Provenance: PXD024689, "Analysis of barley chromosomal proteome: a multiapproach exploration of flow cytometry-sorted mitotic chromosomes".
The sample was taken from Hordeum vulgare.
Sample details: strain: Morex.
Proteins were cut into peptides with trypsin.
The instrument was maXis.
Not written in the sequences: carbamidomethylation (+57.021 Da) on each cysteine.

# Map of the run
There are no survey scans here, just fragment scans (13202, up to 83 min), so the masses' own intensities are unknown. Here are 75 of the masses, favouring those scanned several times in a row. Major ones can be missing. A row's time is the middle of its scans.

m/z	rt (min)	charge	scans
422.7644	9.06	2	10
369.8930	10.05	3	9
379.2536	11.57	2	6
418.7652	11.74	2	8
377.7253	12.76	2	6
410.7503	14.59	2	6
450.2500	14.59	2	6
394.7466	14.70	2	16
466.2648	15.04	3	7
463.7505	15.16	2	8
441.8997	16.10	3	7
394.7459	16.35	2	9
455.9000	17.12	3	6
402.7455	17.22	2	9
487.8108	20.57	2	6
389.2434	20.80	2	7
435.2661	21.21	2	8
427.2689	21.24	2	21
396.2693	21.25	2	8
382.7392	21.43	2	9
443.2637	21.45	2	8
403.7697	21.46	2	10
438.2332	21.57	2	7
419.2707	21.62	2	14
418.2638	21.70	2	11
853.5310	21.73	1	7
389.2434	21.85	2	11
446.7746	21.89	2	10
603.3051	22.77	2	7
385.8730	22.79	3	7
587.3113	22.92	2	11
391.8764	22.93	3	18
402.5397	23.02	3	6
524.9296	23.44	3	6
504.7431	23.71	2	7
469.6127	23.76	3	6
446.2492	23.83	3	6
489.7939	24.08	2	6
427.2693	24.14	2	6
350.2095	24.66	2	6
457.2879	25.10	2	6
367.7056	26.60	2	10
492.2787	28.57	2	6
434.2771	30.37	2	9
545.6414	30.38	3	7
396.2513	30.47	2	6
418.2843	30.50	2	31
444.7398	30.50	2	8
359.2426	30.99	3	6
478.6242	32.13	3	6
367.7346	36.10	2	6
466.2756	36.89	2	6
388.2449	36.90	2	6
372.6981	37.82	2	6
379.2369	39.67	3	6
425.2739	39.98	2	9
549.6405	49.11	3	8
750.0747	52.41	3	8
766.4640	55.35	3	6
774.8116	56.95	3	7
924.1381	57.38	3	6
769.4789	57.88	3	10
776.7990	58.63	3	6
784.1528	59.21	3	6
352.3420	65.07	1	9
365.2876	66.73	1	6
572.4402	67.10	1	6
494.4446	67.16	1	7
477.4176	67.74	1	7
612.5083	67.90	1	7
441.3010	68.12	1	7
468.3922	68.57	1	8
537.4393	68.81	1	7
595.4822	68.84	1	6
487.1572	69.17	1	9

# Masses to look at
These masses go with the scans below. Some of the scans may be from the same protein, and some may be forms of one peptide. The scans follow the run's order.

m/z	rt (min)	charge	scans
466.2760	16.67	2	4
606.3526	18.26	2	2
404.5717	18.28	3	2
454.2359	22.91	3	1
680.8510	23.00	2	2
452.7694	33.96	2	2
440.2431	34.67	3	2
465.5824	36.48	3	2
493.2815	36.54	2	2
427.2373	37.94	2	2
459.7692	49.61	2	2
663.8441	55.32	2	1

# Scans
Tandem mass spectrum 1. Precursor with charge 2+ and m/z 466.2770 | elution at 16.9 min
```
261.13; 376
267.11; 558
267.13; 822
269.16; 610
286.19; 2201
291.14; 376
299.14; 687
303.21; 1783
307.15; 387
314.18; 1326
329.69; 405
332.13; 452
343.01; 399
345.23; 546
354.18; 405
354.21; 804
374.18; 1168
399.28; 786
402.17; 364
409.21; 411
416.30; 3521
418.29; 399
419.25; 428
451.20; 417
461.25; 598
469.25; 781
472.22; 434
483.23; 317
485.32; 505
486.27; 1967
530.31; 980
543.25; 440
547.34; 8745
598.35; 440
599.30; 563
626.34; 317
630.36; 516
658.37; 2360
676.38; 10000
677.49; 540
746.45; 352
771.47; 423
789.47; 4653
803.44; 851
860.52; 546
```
Possible identities:
#1 AALEMLKR (prob. 0.99)
Fragment ions: 286.19: y2-NH3+; 303.21: y2+; 329.69: y5-H2O++; 374.18: int. LEM; 399.28: y3-NH3+; 416.30: y3+; 530.31: y4-NH3+; 547.34: y4+; 658.37: y5-H2O+; 676.38: y5+; 789.47: y6+

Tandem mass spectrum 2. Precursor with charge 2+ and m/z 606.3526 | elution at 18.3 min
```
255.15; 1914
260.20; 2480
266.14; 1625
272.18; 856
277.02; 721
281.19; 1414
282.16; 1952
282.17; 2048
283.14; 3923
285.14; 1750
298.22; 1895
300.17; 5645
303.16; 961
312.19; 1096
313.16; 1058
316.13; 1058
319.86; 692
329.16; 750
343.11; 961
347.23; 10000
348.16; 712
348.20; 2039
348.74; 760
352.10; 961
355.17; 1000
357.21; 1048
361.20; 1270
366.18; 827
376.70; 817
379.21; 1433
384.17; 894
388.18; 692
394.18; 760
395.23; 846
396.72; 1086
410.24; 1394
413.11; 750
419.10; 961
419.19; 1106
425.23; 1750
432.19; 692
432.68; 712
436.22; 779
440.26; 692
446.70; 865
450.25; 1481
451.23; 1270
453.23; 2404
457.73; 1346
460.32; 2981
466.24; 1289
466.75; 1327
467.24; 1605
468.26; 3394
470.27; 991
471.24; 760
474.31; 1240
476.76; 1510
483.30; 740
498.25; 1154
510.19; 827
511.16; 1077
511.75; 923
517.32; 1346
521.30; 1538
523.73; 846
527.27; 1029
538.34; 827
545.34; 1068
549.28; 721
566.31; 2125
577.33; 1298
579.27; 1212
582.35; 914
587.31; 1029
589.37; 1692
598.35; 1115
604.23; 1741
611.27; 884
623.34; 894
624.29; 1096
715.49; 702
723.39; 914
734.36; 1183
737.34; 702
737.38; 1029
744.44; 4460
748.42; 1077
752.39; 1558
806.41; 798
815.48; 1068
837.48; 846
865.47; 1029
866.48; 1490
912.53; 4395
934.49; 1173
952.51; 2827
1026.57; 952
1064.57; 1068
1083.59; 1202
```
Possible identities:
#1 KGNPAHFISIK (prob. 0.99)
Fragment ions: 260.20: y2+; 282.16: b3-H2O+; 283.14: b3-NH3+; 300.17: b3+; 303.16: b6++; 347.23: y3+; 376.70: b7++; 379.21: b4-H2O+; 440.26: a5+; 450.25: b5-H2O+; 451.23: b5-NH3+; 453.23: int. PAHF; 460.32: y4+; 468.26: b5+; 476.76: b9++; 566.31: int. PAHFI; 587.31: b6-H2O+; 589.37: y5-H2O+; 734.36: b7-H2O+; 744.44: y6+; 752.39: b7+; 815.48: y7+; 837.48: a8+; 865.47: b8+; 912.53: y8+; 934.49: b9-H2O+; 952.51: b9+; 1026.57: y9+; 1083.59: y10+

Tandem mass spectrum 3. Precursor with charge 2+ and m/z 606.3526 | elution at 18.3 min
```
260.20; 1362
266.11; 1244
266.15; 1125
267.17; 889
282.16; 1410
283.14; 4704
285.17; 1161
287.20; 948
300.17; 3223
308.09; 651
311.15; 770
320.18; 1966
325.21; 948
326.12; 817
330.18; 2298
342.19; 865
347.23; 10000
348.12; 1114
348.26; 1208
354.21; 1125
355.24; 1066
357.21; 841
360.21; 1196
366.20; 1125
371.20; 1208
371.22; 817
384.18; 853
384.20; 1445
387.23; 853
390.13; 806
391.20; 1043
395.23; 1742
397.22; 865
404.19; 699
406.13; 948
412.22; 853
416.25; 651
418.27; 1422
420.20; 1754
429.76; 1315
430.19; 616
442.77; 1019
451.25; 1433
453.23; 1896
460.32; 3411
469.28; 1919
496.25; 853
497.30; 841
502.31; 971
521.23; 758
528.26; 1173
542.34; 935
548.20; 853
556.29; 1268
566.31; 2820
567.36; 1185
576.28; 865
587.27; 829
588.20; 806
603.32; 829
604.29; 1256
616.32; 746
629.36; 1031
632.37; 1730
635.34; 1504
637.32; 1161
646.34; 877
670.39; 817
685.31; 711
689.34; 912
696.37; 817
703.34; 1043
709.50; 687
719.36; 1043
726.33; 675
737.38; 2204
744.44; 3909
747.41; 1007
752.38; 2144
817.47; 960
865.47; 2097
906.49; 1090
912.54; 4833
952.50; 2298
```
Same precursor as scan 2 and at about the same time. Recurring here: scan 2's b7+, b8+, b9+, y2+, y3+, y4+, y6+ and y8+.
Possible identities:
#1 KGNPAHFISIK (prob. 0.99)
Fragment ions: 260.20: y2+; 283.14: b3-NH3+; 300.17: b3+; 347.23: y3+; 397.22: b4+; 420.20: int. NPAH; 453.23: int. PAHF; 460.32: y4+; 566.31: int. PAHFI; 744.44: y6+; 752.38: b7+; 865.47: b8+; 912.54: y8+; 952.50: b9+

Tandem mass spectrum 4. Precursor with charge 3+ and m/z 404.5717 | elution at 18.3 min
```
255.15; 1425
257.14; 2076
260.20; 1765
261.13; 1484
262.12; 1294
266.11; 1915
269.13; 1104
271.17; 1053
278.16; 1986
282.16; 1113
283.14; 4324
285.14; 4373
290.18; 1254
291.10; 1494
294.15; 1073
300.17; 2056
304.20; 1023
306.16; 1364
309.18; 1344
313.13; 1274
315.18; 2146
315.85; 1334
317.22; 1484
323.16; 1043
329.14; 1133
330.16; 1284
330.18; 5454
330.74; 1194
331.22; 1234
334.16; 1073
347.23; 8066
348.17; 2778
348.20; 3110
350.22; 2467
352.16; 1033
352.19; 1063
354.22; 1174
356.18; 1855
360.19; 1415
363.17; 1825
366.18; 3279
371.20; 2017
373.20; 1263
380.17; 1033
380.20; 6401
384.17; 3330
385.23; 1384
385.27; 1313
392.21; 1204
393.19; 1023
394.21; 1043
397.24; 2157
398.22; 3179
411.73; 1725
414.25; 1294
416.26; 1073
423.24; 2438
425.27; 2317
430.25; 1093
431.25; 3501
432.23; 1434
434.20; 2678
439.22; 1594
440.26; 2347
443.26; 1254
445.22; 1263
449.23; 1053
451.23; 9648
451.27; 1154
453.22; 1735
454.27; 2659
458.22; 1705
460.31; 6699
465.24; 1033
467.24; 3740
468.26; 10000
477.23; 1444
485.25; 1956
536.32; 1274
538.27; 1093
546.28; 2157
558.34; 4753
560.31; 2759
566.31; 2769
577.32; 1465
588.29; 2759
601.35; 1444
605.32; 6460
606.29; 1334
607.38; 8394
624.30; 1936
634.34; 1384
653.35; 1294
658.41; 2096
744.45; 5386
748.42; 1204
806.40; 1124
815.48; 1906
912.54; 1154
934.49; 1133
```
Same neutral mass as scan 2, in a different charge state and at about the same time. The peaks in common include that scan's b3+, b5+, y2+, y3+, y4+, y6+, y7+ and y8+.
Possible identities:
#1 KGNPAHFISIK (prob. 0.99)
Fragment ions: 260.20: y2+; 282.16: b3-H2O+; 283.14: b3-NH3+; 300.17: b3+; 304.20: y5++; 306.16: int. PAH; 330.18: int. FIS-H2O; 347.23: y3+; 348.20: int. FIS; 356.18: int. AHF; 380.20: b4-NH3+; 398.22: int. HFI; 440.26: a5+; 451.23: b5-NH3+; 453.22: int. PAHF; 460.31: y4+; 468.26: b5+; 485.25: int. HFIS; 566.31: int. PAHFI; 588.29: b6-NH3+; 605.32: b6+; 607.38: y5+; 653.35: int. PAHFIS; 744.45: y6+; 815.48: y7+; 912.54: y8+; 934.49: b9-H2O+

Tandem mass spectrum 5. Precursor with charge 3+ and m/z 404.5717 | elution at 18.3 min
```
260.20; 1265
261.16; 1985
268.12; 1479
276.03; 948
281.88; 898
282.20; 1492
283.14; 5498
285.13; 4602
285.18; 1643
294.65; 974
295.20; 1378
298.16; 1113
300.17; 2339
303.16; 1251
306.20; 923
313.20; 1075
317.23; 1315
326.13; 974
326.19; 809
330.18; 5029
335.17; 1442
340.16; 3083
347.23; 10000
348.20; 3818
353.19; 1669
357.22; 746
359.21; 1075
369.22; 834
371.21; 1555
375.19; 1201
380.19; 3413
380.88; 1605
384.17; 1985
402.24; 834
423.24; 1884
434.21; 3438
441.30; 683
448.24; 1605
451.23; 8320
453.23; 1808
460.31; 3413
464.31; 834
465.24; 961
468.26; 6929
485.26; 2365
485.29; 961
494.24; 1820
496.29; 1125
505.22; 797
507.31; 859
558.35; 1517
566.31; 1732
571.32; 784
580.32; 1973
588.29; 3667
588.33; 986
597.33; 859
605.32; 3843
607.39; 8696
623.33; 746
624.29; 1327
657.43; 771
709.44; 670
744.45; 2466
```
Same precursor as scan 4 and at about the same time. Shared peaks include that scan's b3+, b5+, b6+, y2+, y3+, y4+, y5+ and y6+.
Possible identities:
#1 KGNPAHFISIK (prob. 0.99)
Fragment ions: 260.20: y2+; 261.16: int. FI; 283.14: b3-NH3+; 285.13: int. HF; 294.65: b6-NH3++; 300.17: b3+; 303.16: b6++; 330.18: int. FIS-H2O; 347.23: y3+; 348.20: int. FIS; 380.19: b4-NH3+; 451.23: b5-NH3+; 453.23: int. PAHF; 460.31: y4+; 468.26: b5+; 566.31: int. PAHFI; 588.29: b6-NH3+; 605.32: b6+; 607.39: y5+; 744.45: y6+

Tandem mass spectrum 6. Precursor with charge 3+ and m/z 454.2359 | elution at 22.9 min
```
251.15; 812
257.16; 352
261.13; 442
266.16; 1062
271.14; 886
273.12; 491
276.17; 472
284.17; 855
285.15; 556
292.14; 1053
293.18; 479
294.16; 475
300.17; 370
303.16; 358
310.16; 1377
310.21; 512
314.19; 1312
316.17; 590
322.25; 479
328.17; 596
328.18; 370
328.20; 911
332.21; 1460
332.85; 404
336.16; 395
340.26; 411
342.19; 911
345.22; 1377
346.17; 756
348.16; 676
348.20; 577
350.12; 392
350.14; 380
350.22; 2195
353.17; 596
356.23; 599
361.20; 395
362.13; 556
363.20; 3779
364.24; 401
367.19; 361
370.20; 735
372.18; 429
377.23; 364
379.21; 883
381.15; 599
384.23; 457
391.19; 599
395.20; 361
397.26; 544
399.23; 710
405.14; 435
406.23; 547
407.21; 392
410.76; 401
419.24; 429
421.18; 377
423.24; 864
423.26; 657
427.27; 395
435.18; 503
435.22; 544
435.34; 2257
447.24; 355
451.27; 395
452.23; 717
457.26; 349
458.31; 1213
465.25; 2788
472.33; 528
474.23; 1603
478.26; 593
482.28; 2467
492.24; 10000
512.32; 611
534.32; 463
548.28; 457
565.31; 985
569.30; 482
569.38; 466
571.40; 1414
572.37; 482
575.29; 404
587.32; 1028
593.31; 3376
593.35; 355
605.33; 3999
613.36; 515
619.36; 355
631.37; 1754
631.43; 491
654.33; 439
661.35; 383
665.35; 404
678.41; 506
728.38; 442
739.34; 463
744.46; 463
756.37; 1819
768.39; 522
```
Possible identities:
#1 HLVDQYLESTR (prob. 0.99)
Fragment ions: 251.15: b2+; 276.17: y2+; 294.16: y5-H2O++; 332.21: b3-H2O+; 346.17: y3-NH3+; 350.22: b3+; 363.20: y3+; 447.24: b4-H2O+; 465.25: b4+; 474.23: y4-H2O+; 492.24: y4+; 565.31: a5+; 575.29: b5-H2O+; 587.32: y5-H2O+; 593.31: b5+; 605.33: y5+; 739.34: b6-NH3+; 756.37: b6+; 768.39: y6+

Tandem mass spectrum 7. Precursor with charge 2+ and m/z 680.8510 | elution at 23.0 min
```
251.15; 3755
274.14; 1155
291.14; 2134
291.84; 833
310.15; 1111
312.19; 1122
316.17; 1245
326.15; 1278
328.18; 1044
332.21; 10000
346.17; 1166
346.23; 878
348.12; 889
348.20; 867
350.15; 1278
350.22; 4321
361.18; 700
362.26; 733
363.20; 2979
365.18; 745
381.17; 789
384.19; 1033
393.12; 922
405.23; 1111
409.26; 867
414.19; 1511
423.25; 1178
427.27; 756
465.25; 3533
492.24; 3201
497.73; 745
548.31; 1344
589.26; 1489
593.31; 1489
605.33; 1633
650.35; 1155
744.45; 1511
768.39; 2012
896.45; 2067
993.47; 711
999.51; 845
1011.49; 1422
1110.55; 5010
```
Same neutral mass as scan 6, in a different charge state and at about the same time. Shared peaks include that scan's b2+, b3+, b4+, b5+, y3+, y4+, y5+ and y6+.
Possible identities:
#1 HLVDQYLESTR (prob. 0.99)
Fragment ions: 251.15: b2+; 332.21: b3-H2O+; 346.17: y3-NH3+; 350.22: b3+; 363.20: y3+; 465.25: b4+; 492.24: y4+; 497.73: y8-NH3++; 593.31: b5+; 605.33: y5+; 768.39: y6+; 896.45: y7+; 993.47: y8-H2O+; 1011.49: y8+; 1110.55: y9+

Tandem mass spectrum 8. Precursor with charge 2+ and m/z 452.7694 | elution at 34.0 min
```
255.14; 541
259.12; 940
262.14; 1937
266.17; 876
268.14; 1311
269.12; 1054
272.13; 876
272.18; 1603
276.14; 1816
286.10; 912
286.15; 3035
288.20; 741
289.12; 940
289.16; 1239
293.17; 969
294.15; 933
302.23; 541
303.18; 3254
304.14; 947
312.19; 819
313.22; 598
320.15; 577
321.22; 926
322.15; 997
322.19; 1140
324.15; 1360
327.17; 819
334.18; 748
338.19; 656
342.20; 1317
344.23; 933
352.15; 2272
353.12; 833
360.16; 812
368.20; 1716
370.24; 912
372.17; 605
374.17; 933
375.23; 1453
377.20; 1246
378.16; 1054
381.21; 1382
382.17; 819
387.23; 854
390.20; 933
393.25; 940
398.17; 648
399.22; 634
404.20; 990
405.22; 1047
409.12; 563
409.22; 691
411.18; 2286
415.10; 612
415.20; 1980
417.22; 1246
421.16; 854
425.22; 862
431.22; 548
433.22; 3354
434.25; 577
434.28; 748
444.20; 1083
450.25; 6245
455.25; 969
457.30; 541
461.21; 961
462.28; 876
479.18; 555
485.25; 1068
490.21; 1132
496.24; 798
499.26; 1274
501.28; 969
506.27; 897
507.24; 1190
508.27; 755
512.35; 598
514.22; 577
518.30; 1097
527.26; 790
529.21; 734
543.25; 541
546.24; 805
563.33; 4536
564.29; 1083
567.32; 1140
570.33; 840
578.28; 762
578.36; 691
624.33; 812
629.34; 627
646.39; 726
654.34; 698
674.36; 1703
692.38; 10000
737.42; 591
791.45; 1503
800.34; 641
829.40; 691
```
Possible identities:
#1 LVEIFQR (prob. 0.90)
Fragment ions: 286.15: y2-NH3+; 303.18: y2+; 342.20: b3+; 387.23: y6-H2O++; 390.20: int. EIF; 433.22: y3-NH3+; 450.25: y3+; 563.33: y4+; 674.36: y5-H2O+; 692.38: y5+; 791.45: y6+

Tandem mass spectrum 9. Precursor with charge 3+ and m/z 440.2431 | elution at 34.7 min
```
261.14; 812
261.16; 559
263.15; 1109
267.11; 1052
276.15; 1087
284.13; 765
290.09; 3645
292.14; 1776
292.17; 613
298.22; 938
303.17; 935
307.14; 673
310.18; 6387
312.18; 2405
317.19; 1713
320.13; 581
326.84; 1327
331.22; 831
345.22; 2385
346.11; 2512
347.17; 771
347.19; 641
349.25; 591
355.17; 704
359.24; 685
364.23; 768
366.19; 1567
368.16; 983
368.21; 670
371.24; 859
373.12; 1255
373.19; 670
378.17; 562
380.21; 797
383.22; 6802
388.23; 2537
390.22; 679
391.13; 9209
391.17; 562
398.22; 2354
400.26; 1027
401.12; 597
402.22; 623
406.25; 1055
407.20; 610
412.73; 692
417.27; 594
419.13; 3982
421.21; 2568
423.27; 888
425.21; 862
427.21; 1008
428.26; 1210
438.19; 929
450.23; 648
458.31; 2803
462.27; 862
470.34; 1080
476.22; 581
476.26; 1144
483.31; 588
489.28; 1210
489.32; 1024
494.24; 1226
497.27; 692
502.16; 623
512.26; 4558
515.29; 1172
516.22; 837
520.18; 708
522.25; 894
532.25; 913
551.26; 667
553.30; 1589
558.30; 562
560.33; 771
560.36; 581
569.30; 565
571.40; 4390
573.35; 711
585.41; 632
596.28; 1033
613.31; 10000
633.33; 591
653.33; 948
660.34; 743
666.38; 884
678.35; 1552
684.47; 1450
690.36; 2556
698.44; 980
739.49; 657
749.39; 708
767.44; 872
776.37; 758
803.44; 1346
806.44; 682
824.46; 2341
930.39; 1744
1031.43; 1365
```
Possible identities:
#1 LFAYGTLKDYK (prob. 0.90)
Fragment ions: 261.16: b2+; 292.17: y2-H2O+; 310.18: y2+; 407.20: y3-H2O+; 412.73: y7++; 425.21: y3+; 553.30: y4+; 653.33: b6+; 666.38: y5+; 767.44: y6+; 806.44: y7-H2O+; 824.46: y7+

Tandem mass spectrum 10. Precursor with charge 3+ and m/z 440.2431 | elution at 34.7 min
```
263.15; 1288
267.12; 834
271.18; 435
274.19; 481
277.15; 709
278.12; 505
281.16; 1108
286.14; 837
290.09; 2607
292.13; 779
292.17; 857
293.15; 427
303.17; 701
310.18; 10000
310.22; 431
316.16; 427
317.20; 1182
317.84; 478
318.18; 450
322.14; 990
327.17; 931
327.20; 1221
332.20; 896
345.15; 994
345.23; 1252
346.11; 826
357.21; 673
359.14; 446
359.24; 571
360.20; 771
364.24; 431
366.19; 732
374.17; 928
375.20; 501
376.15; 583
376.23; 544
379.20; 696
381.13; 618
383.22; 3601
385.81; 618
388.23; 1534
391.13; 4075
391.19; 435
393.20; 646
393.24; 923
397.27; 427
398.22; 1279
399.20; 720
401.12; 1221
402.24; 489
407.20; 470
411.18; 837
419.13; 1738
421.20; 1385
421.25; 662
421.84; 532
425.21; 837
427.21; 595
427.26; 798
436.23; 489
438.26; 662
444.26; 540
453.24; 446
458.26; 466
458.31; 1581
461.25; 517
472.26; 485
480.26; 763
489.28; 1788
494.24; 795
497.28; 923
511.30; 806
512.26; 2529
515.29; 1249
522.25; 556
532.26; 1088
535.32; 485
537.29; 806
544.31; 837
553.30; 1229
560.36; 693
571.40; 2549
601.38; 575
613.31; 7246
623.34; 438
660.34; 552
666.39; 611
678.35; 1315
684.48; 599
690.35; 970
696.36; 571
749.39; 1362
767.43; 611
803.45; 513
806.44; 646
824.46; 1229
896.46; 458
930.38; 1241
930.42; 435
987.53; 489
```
The same precursor as scan 9 and at about the same time. Shared peaks include that scan's y2+, y3+, y4+, y5+, y6+ and y7+.
Possible identities:
#1 LFAYGTLKDYK (prob. 0.99)
Fragment ions: 277.15: y4++; 293.15: y2-NH3+; 310.18: y2+; 332.20: b3+; 407.20: y3-H2O+; 425.21: y3+; 553.30: y4+; 666.39: y5+; 767.43: y6+; 806.44: y7-H2O+; 824.46: y7+; 987.53: y8+

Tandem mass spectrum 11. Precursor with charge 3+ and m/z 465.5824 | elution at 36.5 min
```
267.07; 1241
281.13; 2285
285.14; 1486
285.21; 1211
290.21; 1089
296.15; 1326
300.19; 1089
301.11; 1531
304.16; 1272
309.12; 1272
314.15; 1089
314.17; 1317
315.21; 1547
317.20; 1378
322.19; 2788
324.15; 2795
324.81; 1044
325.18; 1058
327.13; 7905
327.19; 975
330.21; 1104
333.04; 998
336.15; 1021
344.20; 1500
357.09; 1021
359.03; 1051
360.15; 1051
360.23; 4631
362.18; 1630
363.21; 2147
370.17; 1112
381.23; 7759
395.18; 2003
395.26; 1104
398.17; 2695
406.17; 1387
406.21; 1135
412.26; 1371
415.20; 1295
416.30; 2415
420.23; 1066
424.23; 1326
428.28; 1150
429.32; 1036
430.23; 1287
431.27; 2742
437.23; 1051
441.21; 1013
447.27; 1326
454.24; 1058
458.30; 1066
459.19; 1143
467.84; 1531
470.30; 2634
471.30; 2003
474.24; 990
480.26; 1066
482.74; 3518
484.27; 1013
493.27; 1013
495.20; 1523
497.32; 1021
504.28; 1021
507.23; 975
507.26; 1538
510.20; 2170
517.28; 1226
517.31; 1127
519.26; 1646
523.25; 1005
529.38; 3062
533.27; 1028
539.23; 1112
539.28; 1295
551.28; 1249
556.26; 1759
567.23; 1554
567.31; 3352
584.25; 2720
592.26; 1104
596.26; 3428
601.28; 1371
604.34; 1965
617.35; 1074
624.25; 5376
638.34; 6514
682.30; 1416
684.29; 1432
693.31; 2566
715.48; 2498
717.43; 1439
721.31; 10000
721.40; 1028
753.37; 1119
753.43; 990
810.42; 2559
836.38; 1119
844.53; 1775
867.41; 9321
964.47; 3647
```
Possible identities:
#1 IVFAPGGDAWHPK (prob. 0.99)
Fragment ions: 301.11: int. GGDA; 327.13: int. PGGD; 360.23: b3+; 363.21: y3-H2O+; 381.23: y3+; 431.27: b4+; 482.74: y9++; 567.31: y4+; 638.34: y5+; 753.37: y6+; 810.42: b9-H2O+; 867.41: y8+; 964.47: y9+

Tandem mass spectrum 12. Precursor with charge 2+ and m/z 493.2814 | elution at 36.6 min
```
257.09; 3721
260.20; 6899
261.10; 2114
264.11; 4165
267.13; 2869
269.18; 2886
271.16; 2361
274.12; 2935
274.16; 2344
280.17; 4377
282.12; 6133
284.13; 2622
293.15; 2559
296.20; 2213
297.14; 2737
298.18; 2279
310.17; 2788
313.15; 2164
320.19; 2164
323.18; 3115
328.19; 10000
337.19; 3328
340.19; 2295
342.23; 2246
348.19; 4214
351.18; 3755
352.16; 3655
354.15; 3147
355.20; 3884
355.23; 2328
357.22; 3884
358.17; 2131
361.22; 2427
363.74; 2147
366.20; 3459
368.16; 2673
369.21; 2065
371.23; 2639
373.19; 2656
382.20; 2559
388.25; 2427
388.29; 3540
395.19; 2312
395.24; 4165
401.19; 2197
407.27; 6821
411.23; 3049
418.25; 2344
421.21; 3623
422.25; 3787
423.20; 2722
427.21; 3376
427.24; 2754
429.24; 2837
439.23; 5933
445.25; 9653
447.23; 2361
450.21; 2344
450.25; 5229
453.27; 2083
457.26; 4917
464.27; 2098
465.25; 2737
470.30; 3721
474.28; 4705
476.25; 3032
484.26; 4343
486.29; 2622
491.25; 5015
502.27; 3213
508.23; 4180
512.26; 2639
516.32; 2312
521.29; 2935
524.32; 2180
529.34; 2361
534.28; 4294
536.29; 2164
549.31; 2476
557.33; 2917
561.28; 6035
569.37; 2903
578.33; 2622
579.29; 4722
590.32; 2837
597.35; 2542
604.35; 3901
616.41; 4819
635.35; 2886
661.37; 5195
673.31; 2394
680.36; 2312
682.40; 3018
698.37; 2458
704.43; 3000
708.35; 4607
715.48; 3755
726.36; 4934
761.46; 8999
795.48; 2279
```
Possible identities:
#1 SHGPLSFLK (prob. 0.90)
Fragment ions: 260.20: y2+; 264.11: b3-H2O+; 282.12: b3+; 407.27: y3+; 561.28: b6-H2O+; 579.29: b6+; 698.37: a7+; 704.43: y6+; 708.35: b7-H2O+; 726.36: b7+; 761.46: y7+

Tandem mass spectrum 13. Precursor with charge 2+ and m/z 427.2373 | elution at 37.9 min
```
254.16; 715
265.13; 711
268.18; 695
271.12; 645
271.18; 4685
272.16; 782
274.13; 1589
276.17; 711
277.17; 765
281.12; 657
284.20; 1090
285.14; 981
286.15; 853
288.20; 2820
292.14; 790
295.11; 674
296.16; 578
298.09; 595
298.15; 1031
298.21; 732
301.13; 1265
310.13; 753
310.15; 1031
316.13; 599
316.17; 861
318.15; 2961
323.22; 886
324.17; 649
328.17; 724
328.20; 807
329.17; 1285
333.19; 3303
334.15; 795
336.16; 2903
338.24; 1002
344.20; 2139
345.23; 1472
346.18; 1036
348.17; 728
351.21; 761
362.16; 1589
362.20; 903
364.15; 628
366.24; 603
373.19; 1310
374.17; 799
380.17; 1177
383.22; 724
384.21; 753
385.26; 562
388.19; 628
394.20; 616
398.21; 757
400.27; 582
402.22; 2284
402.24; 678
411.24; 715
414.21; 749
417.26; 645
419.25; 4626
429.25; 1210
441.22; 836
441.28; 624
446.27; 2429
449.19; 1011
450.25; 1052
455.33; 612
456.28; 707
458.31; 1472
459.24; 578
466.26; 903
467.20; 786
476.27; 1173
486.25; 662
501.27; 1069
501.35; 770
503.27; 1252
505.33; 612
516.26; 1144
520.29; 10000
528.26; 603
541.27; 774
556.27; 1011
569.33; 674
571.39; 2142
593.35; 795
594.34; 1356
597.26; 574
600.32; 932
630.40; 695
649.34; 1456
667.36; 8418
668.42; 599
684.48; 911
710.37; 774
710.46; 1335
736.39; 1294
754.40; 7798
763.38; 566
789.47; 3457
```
Possible identities:
#1 VSFTMLR (prob. 0.95)
Fragment ions: 271.18: y2-NH3+; 288.20: y2+; 316.17: b3-H2O+; 318.15: int. SFT-H2O; 328.17: int. TML-H2O; 336.16: int. SFT; 346.18: int. TML; 362.16: int. FTM-H2O; 380.17: int. FTM; 402.22: y3-NH3+; 419.25: y3+; 467.20: int. SFTM; 503.27: y4-NH3+; 520.29: y4+; 667.36: y5+; 736.39: y6-H2O+; 754.40: y6+

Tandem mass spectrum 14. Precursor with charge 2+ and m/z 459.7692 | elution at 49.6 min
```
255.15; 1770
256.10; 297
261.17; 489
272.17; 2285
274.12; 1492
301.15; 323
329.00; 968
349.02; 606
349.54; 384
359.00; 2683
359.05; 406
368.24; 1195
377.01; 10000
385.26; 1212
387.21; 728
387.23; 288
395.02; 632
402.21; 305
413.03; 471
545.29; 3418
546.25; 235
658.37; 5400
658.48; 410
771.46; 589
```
Possible identities:
#1 FLLCLPR (prob. 0.99)
Fragment ions: 255.15: y2-NH3+; 272.17: y2+; 274.12: int. LC; 368.24: y3-NH3+; 385.26: y3+; 387.21: int. LLC; 545.29: y4+; 658.37: y5+; 771.46: y6+

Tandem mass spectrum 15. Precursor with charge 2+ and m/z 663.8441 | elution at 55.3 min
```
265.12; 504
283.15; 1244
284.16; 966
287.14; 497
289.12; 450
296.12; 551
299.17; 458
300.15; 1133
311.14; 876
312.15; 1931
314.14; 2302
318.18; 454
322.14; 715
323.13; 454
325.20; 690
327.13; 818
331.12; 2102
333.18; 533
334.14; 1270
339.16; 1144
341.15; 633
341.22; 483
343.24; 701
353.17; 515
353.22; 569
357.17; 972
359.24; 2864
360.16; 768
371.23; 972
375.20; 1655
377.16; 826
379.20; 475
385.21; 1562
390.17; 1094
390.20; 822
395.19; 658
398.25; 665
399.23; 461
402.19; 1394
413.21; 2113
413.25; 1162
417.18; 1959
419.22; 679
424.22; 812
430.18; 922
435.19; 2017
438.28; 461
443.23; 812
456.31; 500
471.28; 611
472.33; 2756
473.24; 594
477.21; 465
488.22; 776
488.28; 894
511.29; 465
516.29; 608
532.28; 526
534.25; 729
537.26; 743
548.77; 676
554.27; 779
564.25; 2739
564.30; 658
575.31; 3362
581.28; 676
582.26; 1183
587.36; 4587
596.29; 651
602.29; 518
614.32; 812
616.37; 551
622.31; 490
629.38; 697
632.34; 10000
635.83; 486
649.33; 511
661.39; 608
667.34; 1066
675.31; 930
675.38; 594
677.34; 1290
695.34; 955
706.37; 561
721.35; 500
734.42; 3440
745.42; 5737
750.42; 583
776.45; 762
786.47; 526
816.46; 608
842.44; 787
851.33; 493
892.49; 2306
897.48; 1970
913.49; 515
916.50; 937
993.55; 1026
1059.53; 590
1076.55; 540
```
Possible identities:
#1 GFETFLGSLEAR (prob. 0.99)
Fragment ions: 318.18: int. FLG; 334.14: b3+; 371.23: int. LGSL; 375.20: y3+; 417.18: b4-H2O+; 435.19: b4+; 488.28: y4+; 564.25: b5-H2O+; 575.31: y5+; 582.26: b5+; 614.32: y6-H2O+; 632.34: y6+; 677.34: b6-H2O+; 695.34: b6+; 745.42: y7+; 892.49: y8+; 993.55: y9+

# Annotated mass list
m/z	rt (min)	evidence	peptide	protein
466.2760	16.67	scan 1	AALEMLKR	Carboxypeptidase (A0A8I6X7M7)
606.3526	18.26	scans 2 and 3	KGNPAHFISIK	Peptidase A1 domain-containing protein (A0A8I6X837)
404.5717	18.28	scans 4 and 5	KGNPAHFISIK	Peptidase A1 domain-containing protein (A0A8I6X837)
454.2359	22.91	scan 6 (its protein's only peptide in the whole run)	HLVDQYLESTR	NADH dehydrogenase [ubiquinone] 1 beta subcomplex subunit 10-B (M0Z0W7) (rests on one peptide)
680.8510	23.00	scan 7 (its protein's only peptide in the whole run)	HLVDQYLESTR	NADH dehydrogenase [ubiquinone] 1 beta subcomplex subunit 10-B (M0Z0W7) (rests on one peptide)
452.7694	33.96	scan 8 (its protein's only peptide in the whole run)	LVEIFQR	RCC1-like domain-containing protein (A0A287JEP8) (rests on one peptide)
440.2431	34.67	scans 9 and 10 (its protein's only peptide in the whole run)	LFAYGTLKDYK	PCI domain-containing protein (A0A8I6XFW5) (rests on one peptide)
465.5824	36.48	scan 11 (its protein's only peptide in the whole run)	IVFAPGGDAWHPK	Predicted protein (F2DEE9) (rests on one peptide)
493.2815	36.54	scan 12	SHGPLSFLK	Carboxypeptidase (A0A8I6X7M7)
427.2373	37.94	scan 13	VSFTMLR	Peptidase A1 domain-containing protein (A0A8I6X837)
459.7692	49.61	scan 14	FLLCLPR	Peptidase A1 domain-containing protein (A0A8I6X837)
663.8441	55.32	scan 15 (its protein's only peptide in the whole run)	GFETFLGSLEAR	Ubiquitin-like modifier-activating enzyme 5 (A0A8I6YHZ7) (rests on one peptide)

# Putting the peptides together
- Scans 1 and 12: 2 peptides of Carboxypeptidase (LOC123428005, A0A8I6X7M7). These scans cover residues 471-479 and 494-501 of its 521 residues.
- Scans 2, 3, 4, 5, 13 and 14: 3 peptides of Peptidase A1 domain-containing protein (LOC123440870, A0A8I6X837). These scans cover residues 205-211, 250-260 and 287-293 of its 433 residues.